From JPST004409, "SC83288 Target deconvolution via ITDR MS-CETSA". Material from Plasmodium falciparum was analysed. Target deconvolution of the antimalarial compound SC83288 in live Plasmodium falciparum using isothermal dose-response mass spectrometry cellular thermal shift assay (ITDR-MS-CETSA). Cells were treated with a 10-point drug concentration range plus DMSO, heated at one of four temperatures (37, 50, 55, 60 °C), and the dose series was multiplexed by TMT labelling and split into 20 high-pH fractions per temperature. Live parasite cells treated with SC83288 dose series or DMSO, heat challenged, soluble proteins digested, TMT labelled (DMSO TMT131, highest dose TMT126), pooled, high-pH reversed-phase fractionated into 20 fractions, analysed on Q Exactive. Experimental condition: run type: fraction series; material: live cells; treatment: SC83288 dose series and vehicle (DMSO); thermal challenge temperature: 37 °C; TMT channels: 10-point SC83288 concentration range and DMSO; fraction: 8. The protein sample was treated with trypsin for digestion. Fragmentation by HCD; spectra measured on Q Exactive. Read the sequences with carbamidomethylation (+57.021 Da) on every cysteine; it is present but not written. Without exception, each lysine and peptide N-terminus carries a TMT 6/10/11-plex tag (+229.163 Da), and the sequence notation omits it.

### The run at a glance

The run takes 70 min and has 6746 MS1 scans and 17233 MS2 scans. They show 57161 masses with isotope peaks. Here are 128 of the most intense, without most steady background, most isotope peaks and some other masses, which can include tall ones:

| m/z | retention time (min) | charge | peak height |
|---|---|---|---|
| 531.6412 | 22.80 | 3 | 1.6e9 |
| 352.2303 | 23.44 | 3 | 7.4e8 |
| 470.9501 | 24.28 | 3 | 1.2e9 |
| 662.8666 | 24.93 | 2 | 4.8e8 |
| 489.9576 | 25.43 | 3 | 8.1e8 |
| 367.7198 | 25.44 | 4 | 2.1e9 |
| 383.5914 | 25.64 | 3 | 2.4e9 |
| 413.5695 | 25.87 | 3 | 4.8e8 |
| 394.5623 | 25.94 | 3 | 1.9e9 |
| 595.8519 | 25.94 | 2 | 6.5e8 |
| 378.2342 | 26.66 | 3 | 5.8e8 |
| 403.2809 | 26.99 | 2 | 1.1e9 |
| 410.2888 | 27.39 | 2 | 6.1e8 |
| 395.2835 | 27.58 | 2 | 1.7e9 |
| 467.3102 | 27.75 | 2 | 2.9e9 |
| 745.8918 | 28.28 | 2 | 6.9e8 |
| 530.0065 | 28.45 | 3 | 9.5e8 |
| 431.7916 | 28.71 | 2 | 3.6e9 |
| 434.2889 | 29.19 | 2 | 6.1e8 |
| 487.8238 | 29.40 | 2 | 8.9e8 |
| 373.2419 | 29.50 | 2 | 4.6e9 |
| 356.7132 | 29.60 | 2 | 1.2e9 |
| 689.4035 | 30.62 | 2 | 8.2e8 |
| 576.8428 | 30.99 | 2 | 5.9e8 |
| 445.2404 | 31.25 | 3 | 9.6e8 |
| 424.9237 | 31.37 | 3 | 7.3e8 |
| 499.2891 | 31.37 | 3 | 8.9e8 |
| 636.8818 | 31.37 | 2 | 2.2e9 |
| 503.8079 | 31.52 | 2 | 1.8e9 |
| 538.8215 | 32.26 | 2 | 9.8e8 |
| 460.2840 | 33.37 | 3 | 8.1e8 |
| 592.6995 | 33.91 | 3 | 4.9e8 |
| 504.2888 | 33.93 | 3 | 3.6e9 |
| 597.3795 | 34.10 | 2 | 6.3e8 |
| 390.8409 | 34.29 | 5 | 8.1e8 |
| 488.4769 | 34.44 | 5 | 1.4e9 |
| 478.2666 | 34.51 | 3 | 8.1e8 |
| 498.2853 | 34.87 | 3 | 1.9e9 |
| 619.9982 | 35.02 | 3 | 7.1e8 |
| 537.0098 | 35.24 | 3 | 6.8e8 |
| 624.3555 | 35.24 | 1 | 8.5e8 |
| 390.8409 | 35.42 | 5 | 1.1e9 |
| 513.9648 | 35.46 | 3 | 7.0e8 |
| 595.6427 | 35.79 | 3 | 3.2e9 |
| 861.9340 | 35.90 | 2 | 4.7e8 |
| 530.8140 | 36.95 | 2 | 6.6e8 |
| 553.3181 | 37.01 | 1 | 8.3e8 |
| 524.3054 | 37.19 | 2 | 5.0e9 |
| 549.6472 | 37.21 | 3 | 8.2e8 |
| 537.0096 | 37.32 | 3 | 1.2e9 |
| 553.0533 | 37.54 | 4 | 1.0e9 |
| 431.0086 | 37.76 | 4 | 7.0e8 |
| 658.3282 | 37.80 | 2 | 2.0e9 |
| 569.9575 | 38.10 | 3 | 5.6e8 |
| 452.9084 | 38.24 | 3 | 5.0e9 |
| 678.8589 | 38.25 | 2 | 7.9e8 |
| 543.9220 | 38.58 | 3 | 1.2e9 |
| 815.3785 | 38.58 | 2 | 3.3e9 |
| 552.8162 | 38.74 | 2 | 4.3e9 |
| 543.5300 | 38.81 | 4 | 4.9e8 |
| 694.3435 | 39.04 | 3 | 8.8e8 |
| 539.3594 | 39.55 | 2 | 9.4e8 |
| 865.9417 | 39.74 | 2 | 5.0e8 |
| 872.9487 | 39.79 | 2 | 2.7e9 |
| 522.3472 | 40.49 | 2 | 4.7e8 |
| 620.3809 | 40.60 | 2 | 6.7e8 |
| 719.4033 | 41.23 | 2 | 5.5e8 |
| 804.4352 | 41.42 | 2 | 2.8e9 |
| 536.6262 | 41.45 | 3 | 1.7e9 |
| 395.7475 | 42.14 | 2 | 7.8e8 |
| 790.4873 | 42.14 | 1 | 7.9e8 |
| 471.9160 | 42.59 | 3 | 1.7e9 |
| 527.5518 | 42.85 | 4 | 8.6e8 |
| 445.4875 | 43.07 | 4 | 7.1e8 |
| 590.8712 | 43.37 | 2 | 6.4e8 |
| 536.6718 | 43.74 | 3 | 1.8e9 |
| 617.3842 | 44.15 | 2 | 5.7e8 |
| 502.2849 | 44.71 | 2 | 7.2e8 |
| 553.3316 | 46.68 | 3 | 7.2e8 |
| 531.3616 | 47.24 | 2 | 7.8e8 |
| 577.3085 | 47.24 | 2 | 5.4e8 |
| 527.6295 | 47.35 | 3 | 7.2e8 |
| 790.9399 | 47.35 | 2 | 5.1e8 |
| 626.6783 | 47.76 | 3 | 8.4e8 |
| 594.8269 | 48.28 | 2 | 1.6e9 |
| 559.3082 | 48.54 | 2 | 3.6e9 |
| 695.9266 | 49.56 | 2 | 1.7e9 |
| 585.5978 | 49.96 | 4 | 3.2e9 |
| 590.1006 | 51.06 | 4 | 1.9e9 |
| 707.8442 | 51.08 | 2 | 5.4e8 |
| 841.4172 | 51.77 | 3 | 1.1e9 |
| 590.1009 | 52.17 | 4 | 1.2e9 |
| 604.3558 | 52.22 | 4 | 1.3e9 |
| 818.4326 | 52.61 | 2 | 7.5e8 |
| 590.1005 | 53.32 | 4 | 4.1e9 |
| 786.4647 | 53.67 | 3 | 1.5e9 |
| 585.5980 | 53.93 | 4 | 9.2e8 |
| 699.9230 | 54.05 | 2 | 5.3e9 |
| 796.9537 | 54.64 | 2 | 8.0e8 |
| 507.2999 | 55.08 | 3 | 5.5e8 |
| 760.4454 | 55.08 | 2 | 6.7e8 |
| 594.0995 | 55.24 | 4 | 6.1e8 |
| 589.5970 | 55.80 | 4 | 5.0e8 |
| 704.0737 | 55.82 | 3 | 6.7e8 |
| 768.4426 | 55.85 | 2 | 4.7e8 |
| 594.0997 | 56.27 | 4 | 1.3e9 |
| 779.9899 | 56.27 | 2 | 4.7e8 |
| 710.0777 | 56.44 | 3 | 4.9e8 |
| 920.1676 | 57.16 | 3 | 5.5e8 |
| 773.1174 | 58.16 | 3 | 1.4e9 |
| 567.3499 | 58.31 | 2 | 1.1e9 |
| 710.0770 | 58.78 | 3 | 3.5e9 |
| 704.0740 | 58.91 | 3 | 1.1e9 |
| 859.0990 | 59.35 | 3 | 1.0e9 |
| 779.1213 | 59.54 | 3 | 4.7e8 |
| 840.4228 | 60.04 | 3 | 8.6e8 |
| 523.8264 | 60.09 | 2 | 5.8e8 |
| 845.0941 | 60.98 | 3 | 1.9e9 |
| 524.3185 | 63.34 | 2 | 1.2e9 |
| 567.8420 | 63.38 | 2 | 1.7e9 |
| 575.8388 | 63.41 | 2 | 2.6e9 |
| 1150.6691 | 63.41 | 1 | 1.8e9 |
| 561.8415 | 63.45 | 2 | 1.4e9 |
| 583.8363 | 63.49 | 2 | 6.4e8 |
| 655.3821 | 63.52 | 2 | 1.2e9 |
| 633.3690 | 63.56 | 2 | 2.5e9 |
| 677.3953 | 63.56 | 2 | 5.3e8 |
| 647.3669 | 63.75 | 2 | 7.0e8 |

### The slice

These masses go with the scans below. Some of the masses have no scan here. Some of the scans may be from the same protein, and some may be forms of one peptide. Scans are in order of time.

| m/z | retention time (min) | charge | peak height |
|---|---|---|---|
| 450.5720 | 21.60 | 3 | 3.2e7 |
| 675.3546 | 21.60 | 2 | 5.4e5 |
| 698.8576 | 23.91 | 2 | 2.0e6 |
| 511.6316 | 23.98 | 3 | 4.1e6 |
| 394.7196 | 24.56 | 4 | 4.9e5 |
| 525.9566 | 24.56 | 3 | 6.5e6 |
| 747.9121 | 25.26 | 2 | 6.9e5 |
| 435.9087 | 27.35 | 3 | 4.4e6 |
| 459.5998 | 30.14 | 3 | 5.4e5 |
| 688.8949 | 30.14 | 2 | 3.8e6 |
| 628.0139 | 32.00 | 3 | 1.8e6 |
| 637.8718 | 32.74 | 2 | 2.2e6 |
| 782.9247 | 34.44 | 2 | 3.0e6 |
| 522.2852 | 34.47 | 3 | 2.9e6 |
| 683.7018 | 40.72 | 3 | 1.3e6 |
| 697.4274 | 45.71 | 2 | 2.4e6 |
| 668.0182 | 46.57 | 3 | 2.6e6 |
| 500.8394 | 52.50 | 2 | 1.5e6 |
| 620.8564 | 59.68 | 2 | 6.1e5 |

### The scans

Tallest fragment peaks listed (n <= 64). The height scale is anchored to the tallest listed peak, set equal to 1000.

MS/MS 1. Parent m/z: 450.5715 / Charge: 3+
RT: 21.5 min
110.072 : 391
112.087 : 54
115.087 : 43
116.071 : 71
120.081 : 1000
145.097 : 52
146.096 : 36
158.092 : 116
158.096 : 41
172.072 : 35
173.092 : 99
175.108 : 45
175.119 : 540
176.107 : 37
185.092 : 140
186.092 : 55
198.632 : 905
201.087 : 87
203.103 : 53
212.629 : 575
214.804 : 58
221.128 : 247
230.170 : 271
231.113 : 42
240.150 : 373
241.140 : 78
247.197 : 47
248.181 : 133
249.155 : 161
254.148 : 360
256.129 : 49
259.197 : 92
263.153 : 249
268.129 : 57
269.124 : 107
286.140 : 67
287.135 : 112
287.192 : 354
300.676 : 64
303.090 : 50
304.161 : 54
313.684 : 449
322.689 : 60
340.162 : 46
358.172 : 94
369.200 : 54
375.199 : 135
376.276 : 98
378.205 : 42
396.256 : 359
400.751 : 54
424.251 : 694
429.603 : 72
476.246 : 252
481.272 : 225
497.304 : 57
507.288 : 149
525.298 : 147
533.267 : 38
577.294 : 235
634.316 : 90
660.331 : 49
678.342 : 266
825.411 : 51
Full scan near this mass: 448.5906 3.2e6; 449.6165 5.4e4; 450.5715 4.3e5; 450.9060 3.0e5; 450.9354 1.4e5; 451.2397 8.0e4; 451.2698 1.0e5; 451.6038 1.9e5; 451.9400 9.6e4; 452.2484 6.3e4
Rank 1: GHTFTTTAER (0.99)
From: Actin-2 (ACT2, Q8ILW9)
Peaks accounted for: 110.07 (H immonium), 112.09 (R-17 immonium), 120.08 (F immonium), 145.10 (internal TA-28), 158.09 (y1-17), 173.09 (internal TA), 175.11 (internal TT-28), 175.12 (y1), 185.09 (internal TT-18), 201.09 (internal AE), 203.10 (internal TT), 212.63 (b2^2), 230.17 (tag ion), 254.15 (b3-18^2), 259.20 (a1), 263.15 (b3^2), 287.14 (y2-17), 287.19 (b1), 304.16 (y2), 358.17 (y3-17), 375.20 (y3), 378.21 (b5-18^2), 396.26 (a2), 424.25 (b2), 476.25 (y4), 497.30 (a3), 507.29 (b3-18), 525.30 (b3), 577.29 (y5), 660.33 (y6-18), 678.34 (y6), 825.41 (y7)

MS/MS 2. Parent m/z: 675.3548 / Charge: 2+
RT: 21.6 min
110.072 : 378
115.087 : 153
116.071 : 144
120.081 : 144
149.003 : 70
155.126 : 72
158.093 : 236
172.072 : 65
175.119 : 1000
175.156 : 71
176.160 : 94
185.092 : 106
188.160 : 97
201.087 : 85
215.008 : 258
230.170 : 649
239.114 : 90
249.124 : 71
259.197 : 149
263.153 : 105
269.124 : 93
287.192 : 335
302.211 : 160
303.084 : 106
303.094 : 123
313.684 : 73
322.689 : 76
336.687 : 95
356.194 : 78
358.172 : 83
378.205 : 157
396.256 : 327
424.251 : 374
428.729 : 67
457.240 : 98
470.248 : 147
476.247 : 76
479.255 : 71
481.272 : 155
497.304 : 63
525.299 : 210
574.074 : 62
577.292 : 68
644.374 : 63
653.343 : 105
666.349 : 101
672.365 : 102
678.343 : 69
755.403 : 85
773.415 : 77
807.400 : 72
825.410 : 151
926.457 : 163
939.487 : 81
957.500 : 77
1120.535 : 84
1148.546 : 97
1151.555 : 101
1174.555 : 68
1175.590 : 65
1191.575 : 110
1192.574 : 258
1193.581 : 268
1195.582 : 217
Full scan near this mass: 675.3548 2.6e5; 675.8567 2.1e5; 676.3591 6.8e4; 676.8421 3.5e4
Same neutral mass as scan 1, at another charge and at about the same time. Recurring here: that scan's b1, b2, b3, y1, y4, y5, y6 and y7.
Rank 1: GHTFTTTAER (0.99)
From: Actin-2 (ACT2, Q8ILW9)
Peaks accounted for: 110.07 (H immonium), 120.08 (F immonium), 158.09 (y1-17), 175.12 (y1), 201.09 (internal AE), 230.17 (tag ion), 239.11 (internal HT), 249.12 (internal TF), 259.20 (a1), 287.19 (b1), 358.17 (y3-17), 378.21 (b5-18^2), 396.26 (a2), 424.25 (b2), 428.73 (b6-18^2), 476.25 (y4), 479.26 (b7-18^2), 497.30 (a3), 525.30 (b3), 577.29 (y5), 644.37 (a4), 666.35 (prec-18^2), 672.37 (b4), 678.34 (y6), 755.40 (b5-18), 773.42 (b5), 807.40 (y7-18), 825.41 (y7), 926.46 (y8), 957.50 (b7-18), 1175.59 (b9)

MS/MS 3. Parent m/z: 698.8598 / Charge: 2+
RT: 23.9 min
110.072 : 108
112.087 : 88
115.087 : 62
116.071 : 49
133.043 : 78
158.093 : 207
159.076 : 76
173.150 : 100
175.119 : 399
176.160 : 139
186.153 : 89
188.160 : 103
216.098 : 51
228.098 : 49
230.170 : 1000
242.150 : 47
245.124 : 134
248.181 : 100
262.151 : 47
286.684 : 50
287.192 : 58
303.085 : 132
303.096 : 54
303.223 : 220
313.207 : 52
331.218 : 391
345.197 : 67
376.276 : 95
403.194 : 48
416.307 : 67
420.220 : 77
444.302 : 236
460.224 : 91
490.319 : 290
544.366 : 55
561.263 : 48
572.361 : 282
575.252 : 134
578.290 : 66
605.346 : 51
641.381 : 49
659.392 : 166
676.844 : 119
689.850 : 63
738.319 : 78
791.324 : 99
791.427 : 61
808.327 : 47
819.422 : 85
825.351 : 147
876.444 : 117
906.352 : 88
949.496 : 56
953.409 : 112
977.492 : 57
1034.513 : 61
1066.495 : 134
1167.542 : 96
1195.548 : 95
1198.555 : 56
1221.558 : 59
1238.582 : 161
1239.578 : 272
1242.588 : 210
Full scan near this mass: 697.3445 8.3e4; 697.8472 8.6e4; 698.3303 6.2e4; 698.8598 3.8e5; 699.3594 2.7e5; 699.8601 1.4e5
Rank 1: TLQSCGTGTSR (0.99)
From: Ubiquitin-like domain-containing protein (PF3D7_0819600, Q8IB31)
Peaks accounted for: 112.09 (R-17 immonium), 133.04 (C(cam) immonium), 158.09 (y1-17), 159.08 (internal GT), 175.12 (y1), 216.10 (internal QS), 230.17 (tag ion), 242.15 (internal LQ), 245.12 (y2-17), 262.15 (y2), 303.22 (a1), 331.22 (b1), 403.19 (y4-17), 416.31 (a2), 420.22 (y4), 444.30 (b2), 544.37 (a3), 561.26 (y6-17), 572.36 (b3), 578.29 (y6), 641.38 (b4-18), 659.39 (b4), 689.85 (prec-18^2), 738.32 (y7), 791.43 (a5), 808.33 (y8-17), 819.42 (b5), 825.35 (y8), 876.44 (b6), 949.50 (a7), 953.41 (y9), 977.49 (b7), 1034.51 (b8), 1066.50 (y10)

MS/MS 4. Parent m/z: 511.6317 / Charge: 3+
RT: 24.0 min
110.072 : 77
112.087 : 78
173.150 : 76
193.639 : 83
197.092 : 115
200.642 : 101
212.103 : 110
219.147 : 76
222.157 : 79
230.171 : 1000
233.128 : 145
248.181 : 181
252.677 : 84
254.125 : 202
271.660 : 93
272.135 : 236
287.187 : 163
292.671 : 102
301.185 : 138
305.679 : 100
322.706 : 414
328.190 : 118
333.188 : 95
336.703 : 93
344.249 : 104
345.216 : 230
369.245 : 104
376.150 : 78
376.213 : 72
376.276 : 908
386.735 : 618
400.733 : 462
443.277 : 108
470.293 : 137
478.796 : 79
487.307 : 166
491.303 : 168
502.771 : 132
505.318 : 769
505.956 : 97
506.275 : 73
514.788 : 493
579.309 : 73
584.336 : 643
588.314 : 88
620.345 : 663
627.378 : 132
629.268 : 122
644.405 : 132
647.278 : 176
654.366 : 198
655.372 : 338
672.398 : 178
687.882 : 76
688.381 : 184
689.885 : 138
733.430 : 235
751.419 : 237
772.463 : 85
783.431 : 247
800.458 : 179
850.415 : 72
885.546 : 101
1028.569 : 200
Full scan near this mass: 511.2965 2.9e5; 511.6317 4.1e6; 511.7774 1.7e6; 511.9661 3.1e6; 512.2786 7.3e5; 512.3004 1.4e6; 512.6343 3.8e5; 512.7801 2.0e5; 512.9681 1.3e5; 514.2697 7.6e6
Rank 1: RTNAQLDEK (0.99)
From: Plasmepsin X (PMX, Q8IAS0)
Peaks accounted for: 112.09 (R-17 immonium), 193.64 (b1^2), 230.17 (tag ion), 292.67 (b3-17^2), 301.19 (b3^2), 328.19 (b4-17^2), 336.70 (b4^2), 376.28 (y1), 400.73 (b5^2), 470.29 (b2-17), 487.31 (y2-18), 505.32 (y2), 505.96 (prec-17^3), 506.28 (b7-17^2), 514.79 (b7^2), 579.31 (b8^2), 584.34 (b3-17), 620.35 (y3), 644.41 (a4), 655.37 (b4-17), 672.40 (b4), 733.43 (y4), 772.46 (a5), 783.43 (b5-17), 800.46 (b5), 1028.57 (b7)

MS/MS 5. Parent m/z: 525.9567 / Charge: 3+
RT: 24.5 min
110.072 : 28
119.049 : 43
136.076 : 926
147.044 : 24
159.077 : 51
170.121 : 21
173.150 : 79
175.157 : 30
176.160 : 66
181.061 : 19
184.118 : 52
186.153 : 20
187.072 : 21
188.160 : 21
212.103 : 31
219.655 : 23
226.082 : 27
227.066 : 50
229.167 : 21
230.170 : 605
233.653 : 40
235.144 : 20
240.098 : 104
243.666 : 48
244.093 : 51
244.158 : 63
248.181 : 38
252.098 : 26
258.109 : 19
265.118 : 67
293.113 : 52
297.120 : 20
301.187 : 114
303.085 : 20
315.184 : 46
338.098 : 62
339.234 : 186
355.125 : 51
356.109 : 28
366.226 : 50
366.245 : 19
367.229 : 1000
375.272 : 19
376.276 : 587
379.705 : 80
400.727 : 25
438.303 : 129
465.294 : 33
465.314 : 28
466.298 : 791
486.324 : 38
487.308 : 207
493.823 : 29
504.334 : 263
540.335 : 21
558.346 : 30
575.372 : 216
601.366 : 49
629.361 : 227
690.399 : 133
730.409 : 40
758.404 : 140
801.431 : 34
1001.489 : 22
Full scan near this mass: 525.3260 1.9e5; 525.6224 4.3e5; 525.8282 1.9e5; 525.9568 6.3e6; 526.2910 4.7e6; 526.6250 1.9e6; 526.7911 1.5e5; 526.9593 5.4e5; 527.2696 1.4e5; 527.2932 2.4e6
Rank 1: HVYEQDAQK (0.99)
From: Plasmepsin X (PMX, Q8IAS0)
Peaks accounted for: 110.07 (H immonium), 136.08 (Y immonium), 159.08 (internal DA-28), 184.12 (b1^2), 187.07 (internal DA), 230.17 (tag ion), 233.65 (b2^2), 240.10 (internal EQ-18), 244.09 (internal QD), 244.16 (y2-17^2), 258.11 (internal EQ), 265.12 (internal YE-28), 293.11 (internal YE), 315.18 (b3^2), 339.23 (a1), 367.23 (b1), 376.28 (y1), 379.71 (b4^2), 400.73 (y5-18^2), 438.30 (a2), 466.30 (b2), 486.32 (y2-18), 487.31 (y2-17), 504.33 (y2), 558.35 (y3-17), 575.37 (y3), 601.37 (a3), 629.36 (b3), 690.40 (y4), 730.41 (a4), 758.40 (b4), 801.43 (y5-17), 1001.49 (b6)

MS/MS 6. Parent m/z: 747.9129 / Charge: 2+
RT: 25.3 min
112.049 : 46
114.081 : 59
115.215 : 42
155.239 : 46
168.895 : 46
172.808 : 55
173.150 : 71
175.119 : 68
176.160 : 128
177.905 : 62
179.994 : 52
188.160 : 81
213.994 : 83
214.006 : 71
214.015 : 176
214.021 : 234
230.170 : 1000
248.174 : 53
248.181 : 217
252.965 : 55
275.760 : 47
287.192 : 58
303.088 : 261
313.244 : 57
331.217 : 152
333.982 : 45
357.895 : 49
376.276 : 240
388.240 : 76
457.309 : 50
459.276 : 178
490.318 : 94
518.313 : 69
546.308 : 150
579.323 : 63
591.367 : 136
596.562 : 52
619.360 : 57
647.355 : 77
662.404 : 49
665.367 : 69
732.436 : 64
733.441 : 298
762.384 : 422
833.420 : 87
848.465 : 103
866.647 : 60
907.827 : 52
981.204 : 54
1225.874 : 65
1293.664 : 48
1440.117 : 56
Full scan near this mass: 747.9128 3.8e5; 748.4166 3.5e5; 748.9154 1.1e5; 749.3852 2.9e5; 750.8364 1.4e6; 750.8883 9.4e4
Rank 1: TGASTN[+0.9840]AATNK (0.99)
From: Knob-associated histidine-rich protein (KAHRP, Q9GZ06)
Peaks accounted for: 230.17 (tag ion), 331.22 (b1), 376.28 (y1), 388.24 (b2), 459.28 (b3), 490.32 (y2), 518.31 (a4), 546.31 (b4), 591.37 (y3), 619.36 (a5), 647.36 (b5), 662.40 (y4), 733.44 (y5), 762.38 (b6), 833.42 (b7), 848.47 (y6)

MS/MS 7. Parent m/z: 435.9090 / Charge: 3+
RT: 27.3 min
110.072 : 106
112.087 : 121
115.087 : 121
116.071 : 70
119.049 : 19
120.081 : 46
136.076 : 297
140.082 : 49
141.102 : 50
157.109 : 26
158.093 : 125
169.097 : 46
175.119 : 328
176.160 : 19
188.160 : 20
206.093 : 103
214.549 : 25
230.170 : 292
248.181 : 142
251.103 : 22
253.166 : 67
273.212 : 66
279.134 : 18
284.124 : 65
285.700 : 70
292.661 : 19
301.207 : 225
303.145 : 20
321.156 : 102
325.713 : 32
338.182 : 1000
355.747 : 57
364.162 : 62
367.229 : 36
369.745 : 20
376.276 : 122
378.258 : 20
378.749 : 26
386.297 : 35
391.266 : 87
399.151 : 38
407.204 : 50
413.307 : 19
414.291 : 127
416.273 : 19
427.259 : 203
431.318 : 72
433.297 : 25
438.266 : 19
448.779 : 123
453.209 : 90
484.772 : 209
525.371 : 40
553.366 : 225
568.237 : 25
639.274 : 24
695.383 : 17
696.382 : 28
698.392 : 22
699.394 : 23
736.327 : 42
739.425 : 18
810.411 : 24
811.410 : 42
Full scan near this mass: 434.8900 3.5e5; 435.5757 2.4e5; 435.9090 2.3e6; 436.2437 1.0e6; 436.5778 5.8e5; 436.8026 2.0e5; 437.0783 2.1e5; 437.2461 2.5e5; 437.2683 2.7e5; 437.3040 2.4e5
Rank 1: ALRPADN[+0.9840]YR (0.99)
From: 60S ribosomal protein L34 (PF3D7_0710600, Q8IBY4)
Peaks accounted for: 112.09 (R-17 immonium), 136.08 (Y immonium), 141.10 (internal PA-28), 157.11 (y1-18), 158.09 (y1-17), 169.10 (internal PA), 175.12 (y1), 230.17 (tag ion), 273.21 (a1), 284.12 (internal PAD), 285.70 (b3^2), 301.21 (b1), 321.16 (y2-17), 325.71 (b4-17^2), 338.18 (y2), 369.75 (b5^2), 386.30 (a2), 399.15 (internal PADN[+0.9840]), 414.29 (b2), 427.26 (b6^2), 453.21 (y3), 484.77 (b7^2), 553.37 (b3-17), 568.24 (y4), 639.27 (y5), 736.33 (y6)

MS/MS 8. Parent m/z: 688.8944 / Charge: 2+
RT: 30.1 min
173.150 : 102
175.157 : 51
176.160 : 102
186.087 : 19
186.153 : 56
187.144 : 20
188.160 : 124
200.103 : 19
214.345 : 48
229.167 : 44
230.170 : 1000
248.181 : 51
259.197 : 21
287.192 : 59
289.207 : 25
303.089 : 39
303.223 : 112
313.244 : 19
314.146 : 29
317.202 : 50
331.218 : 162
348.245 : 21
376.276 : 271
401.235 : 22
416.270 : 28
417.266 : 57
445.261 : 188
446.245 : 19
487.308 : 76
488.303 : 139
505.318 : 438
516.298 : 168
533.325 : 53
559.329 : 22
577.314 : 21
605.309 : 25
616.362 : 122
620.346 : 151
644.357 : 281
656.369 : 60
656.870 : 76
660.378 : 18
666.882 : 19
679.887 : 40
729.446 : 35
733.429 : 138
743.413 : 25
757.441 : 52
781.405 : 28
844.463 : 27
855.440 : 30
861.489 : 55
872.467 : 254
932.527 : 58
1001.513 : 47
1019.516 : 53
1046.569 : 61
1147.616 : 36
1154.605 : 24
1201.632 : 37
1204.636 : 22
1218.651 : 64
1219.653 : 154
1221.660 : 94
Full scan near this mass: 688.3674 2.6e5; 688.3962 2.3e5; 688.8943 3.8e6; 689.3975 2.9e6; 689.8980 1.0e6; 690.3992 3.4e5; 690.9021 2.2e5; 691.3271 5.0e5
Relative to scan 4, this peptide measures about 156.10 Da lighter. The peaks in common include that scan's y1, y2, y3 and y4. Moved by the same mass: that scan's b4 to 516.30 (b3 here), b5 to 644.36 (b4 here), b7 to 872.47 (b6 here).
Rank 1: TNAQLDEK (0.99)
From: Plasmepsin X (PMX, Q8IAS0)
Peaks accounted for: 186.09 (internal NA), 200.10 (internal AQ), 230.17 (tag ion), 303.22 (a1), 314.15 (internal NAQ), 331.22 (b1), 376.28 (y1), 417.27 (a2), 445.26 (b2), 487.31 (y2-18), 488.30 (a3), 505.32 (y2), 516.30 (b3), 616.36 (a4), 620.35 (y3), 644.36 (b4), 679.89 (prec-18^2), 729.45 (a5), 733.43 (y4), 757.44 (b5), 844.46 (y5-17), 855.44 (b6-17), 861.49 (y5), 872.47 (b6), 932.53 (y6), 1001.51 (b7), 1046.57 (y7)

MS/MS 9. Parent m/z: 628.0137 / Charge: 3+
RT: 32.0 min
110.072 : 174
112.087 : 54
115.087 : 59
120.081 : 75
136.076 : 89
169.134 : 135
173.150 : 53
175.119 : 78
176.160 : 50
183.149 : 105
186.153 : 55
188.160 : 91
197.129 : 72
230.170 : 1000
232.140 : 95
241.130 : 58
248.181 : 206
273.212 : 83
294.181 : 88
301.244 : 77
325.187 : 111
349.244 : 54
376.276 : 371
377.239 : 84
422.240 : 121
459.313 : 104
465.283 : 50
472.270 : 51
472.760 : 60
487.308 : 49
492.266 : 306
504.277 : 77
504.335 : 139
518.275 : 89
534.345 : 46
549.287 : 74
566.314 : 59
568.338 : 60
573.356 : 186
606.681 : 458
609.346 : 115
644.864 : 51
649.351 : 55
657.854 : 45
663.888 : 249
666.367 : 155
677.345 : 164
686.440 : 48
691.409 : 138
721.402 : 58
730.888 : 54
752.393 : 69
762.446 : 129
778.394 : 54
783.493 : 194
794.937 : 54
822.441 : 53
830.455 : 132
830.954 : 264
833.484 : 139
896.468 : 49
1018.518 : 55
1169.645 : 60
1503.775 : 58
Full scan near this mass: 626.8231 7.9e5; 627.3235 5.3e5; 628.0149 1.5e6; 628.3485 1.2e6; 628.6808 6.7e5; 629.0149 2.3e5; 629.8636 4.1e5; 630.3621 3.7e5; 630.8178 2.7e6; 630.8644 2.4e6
Rank 1: FN[+0.9840]GQTTRPINM[+15.9949]K (0.99)
From: PRE-binding protein (PF3D7_1011800, Q8IJS7)
Peaks accounted for: 112.09 (R-17 immonium), 120.08 (F immonium), 230.17 (tag ion), 349.24 (a1), 376.28 (y1), 377.24 (b1), 459.31 (y2-64), 492.27 (b2), 518.28 (b7^2), 549.29 (b3), 573.36 (y3-64), 606.68 (prec-64^3), 649.35 (a4), 677.35 (b4), 686.44 (y4-64), 778.39 (b5), 783.49 (y5-64), 1018.52 (b7-17)

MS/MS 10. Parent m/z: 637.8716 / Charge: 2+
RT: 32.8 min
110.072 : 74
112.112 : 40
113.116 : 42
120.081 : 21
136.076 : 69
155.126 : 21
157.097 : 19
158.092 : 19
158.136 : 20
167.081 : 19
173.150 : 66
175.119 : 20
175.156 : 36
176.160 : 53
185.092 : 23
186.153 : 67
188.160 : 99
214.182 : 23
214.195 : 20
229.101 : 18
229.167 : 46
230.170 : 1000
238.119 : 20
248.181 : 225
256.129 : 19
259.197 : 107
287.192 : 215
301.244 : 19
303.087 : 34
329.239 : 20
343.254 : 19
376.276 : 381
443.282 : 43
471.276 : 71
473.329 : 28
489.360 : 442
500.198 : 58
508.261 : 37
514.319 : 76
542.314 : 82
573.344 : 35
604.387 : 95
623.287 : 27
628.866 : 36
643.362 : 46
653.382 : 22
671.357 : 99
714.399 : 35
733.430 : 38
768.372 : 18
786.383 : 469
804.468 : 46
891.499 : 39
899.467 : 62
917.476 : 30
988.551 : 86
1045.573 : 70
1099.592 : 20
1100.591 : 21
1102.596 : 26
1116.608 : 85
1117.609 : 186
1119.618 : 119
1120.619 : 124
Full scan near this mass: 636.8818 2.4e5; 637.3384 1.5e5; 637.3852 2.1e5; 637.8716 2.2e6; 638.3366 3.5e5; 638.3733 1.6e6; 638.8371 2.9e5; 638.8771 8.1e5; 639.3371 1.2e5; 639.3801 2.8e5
Rank 1: GPSAEDIK (0.99)
From: Patatin-like phospholipase, putative (PF3D7_0209100, O96176)
Peaks accounted for: 157.10 (internal PS-28), 167.08 (internal PS-18), 185.09 (internal PS), 230.17 (tag ion), 238.12 (internal PSA-18), 256.13 (internal PSA), 259.20 (a1), 287.19 (b1), 376.28 (y1), 443.28 (a3), 471.28 (b3), 489.36 (y2), 500.20 (internal PSAED), 514.32 (a4), 542.31 (b4), 604.39 (y3), 628.87 (prec-18^2), 643.36 (a5), 671.36 (b5), 733.43 (y4), 768.37 (b6-18), 786.38 (b6), 804.47 (y5), 891.50 (y6), 899.47 (b7), 988.55 (y7)

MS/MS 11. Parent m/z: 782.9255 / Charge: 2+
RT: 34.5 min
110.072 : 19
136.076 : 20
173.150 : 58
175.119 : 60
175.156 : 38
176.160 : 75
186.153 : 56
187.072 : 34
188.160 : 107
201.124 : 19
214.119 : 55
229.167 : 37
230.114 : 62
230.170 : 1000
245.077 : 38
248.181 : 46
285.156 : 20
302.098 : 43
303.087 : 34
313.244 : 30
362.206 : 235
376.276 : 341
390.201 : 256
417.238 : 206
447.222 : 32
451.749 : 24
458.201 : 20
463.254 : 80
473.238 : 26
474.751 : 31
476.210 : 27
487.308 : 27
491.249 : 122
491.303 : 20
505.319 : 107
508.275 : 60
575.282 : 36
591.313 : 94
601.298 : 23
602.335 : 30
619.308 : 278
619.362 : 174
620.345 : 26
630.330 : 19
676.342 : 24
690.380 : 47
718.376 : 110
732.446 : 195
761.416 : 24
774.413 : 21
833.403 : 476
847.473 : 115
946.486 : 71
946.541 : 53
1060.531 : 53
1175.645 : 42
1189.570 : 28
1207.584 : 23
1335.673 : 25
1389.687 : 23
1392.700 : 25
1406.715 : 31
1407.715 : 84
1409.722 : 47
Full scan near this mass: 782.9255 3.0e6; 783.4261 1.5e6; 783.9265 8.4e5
Rank 1: CTQVDINEK (0.99)
From: PRE-binding protein (PF3D7_1011800, Q8IJS7)
Peaks accounted for: 230.11 (internal TQ), 230.17 (tag ion), 362.21 (a1), 376.28 (y1), 390.20 (b1), 463.25 (a2), 473.24 (b2-18), 487.31 (y2-18), 491.25 (b2), 505.32 (y2), 591.31 (a3), 601.30 (b3-18), 602.34 (y3-17), 619.31 (b3), 619.36 (y3), 690.38 (a4), 718.38 (b4), 732.45 (y4), 774.41 (prec-17^2), 833.40 (b5), 847.47 (y5), 946.49 (b6), 946.54 (y6), 1060.53 (b7), 1175.65 (y8), 1189.57 (b8)

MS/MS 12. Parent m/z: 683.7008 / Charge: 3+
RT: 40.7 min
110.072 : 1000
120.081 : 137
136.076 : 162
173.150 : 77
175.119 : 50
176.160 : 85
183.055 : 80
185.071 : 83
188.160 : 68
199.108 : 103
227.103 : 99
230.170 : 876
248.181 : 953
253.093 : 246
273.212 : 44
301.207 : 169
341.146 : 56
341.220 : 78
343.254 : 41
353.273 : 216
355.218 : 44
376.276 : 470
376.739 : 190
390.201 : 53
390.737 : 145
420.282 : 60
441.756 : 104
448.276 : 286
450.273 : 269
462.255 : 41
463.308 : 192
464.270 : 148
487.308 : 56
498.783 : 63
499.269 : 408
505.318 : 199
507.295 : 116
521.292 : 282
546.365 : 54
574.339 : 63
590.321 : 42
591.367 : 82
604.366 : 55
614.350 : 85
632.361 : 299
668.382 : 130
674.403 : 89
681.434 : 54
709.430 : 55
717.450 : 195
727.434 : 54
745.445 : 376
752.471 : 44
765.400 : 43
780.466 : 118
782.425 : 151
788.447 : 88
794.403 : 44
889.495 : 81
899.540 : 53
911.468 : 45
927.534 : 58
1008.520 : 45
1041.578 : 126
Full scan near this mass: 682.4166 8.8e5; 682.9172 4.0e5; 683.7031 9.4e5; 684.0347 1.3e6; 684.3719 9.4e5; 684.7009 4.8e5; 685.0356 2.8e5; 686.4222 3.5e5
Rank 1: AFPSLHDVTNM[+15.9949]QSK (0.99)
From: PRE-binding protein (PF3D7_1011800, Q8IJS7)
Peaks accounted for: 110.07 (H immonium), 120.08 (F immonium), 230.17 (tag ion), 273.21 (a1), 301.21 (b1), 376.28 (y1), 420.28 (a2), 441.76 (b6^2), 448.28 (b2), 463.31 (y2), 499.27 (b7^2), 574.34 (y3-17), 590.32 (b9-18^2), 591.37 (y3), 604.37 (a4), 614.35 (b4-18), 632.36 (b4), 674.40 (y4-64), 717.45 (a5), 727.43 (b5-18), 745.45 (b5), 788.45 (y5-64), 889.50 (y6-64)

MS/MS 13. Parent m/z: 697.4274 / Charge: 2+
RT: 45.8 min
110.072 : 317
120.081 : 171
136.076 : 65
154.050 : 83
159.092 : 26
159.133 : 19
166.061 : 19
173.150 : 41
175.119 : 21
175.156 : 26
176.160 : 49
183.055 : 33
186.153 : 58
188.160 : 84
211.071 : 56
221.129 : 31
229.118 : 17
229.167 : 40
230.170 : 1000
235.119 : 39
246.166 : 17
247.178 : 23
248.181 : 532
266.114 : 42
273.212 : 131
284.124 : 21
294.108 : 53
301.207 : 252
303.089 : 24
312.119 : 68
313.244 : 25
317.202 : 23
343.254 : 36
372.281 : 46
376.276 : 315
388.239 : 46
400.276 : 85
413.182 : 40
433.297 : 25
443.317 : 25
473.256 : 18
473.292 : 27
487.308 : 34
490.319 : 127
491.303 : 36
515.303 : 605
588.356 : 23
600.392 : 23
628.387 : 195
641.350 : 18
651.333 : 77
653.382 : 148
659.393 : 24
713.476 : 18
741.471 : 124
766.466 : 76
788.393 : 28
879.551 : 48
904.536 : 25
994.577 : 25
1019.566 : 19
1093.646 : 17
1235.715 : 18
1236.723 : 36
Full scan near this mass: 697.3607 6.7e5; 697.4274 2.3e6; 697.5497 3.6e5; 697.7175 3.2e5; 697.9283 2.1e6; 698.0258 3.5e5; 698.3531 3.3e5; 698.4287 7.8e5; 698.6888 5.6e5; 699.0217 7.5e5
Rank 1: AVDIIYNK (0.99)
From: PfRON5 (F1CMW8)
Peaks accounted for: 136.08 (Y immonium), 229.12 (internal DI), 230.17 (tag ion), 273.21 (a1), 301.21 (b1), 372.28 (a2), 376.28 (y1), 400.28 (b2), 473.29 (y2-17), 487.31 (a3), 490.32 (y2), 515.30 (b3), 600.39 (a4), 628.39 (b4), 653.38 (y3), 713.48 (a5), 741.47 (b5), 766.47 (y4), 879.55 (y5), 904.54 (b6), 994.58 (y6), 1093.65 (y7)

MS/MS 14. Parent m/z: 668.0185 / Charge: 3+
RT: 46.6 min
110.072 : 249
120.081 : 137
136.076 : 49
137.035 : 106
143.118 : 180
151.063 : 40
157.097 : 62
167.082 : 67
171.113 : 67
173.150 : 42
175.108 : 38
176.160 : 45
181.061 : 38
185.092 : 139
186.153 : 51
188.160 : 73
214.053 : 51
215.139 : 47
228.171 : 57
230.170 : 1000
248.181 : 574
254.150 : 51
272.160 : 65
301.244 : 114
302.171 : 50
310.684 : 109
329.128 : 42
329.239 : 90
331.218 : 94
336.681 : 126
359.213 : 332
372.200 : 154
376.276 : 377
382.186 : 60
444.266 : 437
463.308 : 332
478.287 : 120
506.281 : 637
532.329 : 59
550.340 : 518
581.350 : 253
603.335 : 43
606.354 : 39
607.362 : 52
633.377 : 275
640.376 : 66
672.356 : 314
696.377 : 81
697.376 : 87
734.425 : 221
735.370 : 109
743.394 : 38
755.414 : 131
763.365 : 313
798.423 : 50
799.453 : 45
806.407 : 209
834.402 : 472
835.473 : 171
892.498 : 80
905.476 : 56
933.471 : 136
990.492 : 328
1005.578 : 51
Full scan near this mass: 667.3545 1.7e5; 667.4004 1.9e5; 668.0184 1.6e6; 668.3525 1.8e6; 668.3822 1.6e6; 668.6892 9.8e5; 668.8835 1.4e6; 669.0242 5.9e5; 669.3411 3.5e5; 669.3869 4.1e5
Rank 1: EFPCAVGITTM[+15.9949]SSK (0.99)
From: Cell cycle regulator protein, putative (PF3D7_0529500, Q8I3H2)
Peaks accounted for: 120.08 (F immonium), 230.17 (tag ion), 254.15 (internal GIT-18), 272.16 (internal GIT), 329.13 (internal PCA), 331.22 (a1), 359.21 (b1), 376.28 (y1), 463.31 (y2), 478.29 (a2), 506.28 (b2), 532.33 (y3-18), 550.34 (y3), 603.34 (b3), 633.38 (y4-64), 697.38 (y4), 734.43 (y5-64), 735.37 (a4), 763.37 (b4), 798.42 (y5), 806.41 (a5), 834.40 (b5), 835.47 (y6-64), 905.48 (a6), 933.47 (b6), 990.49 (b7), 1005.58 (y8-64)

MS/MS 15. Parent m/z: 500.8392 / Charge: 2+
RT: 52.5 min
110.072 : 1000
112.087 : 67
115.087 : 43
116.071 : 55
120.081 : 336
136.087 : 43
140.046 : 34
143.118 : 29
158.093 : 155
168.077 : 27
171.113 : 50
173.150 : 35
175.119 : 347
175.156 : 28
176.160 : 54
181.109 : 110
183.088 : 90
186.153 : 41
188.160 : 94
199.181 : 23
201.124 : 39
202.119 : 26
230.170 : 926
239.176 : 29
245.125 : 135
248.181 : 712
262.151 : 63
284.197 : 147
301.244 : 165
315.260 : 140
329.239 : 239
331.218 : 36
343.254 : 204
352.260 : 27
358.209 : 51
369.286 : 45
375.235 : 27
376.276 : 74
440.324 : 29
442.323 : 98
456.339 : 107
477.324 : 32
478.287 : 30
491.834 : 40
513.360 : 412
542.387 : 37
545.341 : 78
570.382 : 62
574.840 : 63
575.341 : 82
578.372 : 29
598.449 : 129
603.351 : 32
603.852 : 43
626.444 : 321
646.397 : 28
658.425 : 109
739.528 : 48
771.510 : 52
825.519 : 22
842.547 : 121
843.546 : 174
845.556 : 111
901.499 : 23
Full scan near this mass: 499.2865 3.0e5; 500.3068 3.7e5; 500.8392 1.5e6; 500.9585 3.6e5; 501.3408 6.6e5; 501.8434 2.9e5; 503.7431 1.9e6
Rank 1: LLGLISR (0.98)
From: PfRON5 (F1CMW8)
Peaks accounted for: 112.09 (R-17 immonium), 158.09 (y1-17), 175.12 (y1), 230.17 (tag ion), 245.13 (y2-17), 262.15 (y2), 284.20 (internal LGL), 315.26 (a1), 343.25 (b1), 358.21 (y3-17), 375.24 (y3), 456.34 (b2), 491.83 (prec-18^2), 513.36 (b3), 545.34 (y5), 598.45 (a4), 626.44 (b4), 658.43 (y6), 739.53 (b5)

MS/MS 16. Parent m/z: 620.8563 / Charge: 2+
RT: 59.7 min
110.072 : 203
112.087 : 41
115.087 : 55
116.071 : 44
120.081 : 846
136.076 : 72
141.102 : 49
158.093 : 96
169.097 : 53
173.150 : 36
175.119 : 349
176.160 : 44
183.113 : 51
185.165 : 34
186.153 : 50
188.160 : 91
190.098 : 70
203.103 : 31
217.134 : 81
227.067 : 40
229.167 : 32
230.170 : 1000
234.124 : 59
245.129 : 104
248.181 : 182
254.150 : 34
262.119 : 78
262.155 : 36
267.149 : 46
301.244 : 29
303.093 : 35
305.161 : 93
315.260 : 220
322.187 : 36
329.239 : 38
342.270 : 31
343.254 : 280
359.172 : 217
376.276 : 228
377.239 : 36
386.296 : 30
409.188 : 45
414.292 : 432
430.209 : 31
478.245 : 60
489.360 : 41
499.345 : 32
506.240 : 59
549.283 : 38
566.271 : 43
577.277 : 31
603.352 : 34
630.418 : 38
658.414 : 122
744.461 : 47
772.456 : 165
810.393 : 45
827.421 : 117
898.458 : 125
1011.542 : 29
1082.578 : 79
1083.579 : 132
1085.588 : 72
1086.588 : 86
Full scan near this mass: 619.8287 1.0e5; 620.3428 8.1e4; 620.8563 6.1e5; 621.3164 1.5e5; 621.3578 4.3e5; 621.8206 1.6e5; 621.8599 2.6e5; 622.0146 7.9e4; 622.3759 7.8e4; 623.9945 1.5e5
Rank 1: IAPFNFFR (0.99)
From: PfRON5 (F1CMW8)
Peaks accounted for: 112.09 (R-17 immonium), 120.08 (F immonium), 141.10 (internal AP-28), 158.09 (y1-17), 169.10 (internal AP), 175.12 (y1), 217.13 (internal PF-28), 230.17 (tag ion), 234.12 (internal FN-28), 245.13 (internal PF), 262.12 (internal FN), 305.16 (y2-17), 315.26 (a1), 322.19 (y2), 343.25 (b1), 359.17 (internal PFN), 386.30 (a2), 409.19 (internal FNF), 414.29 (b2), 430.21 (internal APFN), 506.24 (internal PFNF), 566.27 (y4-17), 630.42 (a4), 658.41 (b4), 744.46 (a5), 772.46 (b5), 810.39 (y6-17), 827.42 (y6), 898.46 (y7)

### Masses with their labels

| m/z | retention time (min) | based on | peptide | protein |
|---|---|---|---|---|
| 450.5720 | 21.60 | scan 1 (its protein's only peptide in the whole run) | GHTFTTTAER | ACT2 (rests on one peptide) |
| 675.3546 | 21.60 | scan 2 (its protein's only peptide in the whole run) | GHTFTTTAER | ACT2 (rests on one peptide) |
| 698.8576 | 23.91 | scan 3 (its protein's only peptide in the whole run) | TLQSCGTGTSR | Ubiquitin-like domain-containing protein (Q8IB31) (rests on one peptide) |
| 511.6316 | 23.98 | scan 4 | RTNAQLDEK | PMX |
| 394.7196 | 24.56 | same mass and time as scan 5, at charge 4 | HVYEQDAQK | PMX |
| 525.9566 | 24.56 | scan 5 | HVYEQDAQK | PMX |
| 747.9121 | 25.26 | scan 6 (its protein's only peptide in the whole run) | TGASTN[+0.9840]AATNK | KAHRP (rests on one peptide) |
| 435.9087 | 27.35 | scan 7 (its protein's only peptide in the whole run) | ALRPADN[+0.9840]YR | 60S ribosomal protein L34 (Q8IBY4) (rests on one peptide) |
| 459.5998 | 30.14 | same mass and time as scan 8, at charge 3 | TNAQLDEK | PMX |
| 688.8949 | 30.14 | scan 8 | TNAQLDEK | PMX |
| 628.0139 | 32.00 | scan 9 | FN[+0.9840]GQTTRPINM[+15.9949]K | PRE-binding protein (Q8IJS7) |
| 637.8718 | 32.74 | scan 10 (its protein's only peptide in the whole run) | GPSAEDIK | Patatin-like phospholipase, putative (O96176) (rests on one peptide) |
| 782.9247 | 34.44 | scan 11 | CTQVDINEK | PRE-binding protein (Q8IJS7) |
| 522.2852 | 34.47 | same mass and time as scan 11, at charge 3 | CTQVDINEK | PRE-binding protein (Q8IJS7) |
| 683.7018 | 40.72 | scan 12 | AFPSLHDVTNM[+15.9949]QSK | PRE-binding protein (Q8IJS7) |
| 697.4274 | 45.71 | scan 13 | AVDIIYNK | PfRON5 (F1CMW8) |
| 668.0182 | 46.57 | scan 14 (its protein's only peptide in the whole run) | EFPCAVGITTM[+15.9949]SSK | Cell cycle regulator protein, putative (Q8I3H2) (rests on one peptide) |
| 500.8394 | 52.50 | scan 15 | LLGLISR | PfRON5 (F1CMW8) |
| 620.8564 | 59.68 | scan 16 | IAPFNFFR | PfRON5 (F1CMW8) |

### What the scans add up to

- Scans 4, 5 and 8: 3 peptides of Plasmepsin X (PMX, Q8IAS0). These scans cover residues 125-133 and 159-167 of its 573 residues.
- Scans 9, 11 and 12: 3 peptides of PRE-binding protein (PF3D7_1011800, Q8IJS7). These scans cover residues 306-317, 796-804 and 1018-1031 of its 1139 residues.
- Scans 13, 15 and 16: 3 peptides of PfRON5 (F1CMW8). These scans cover residues 450-457, 698-705 and 729-735 of its 1156 residues.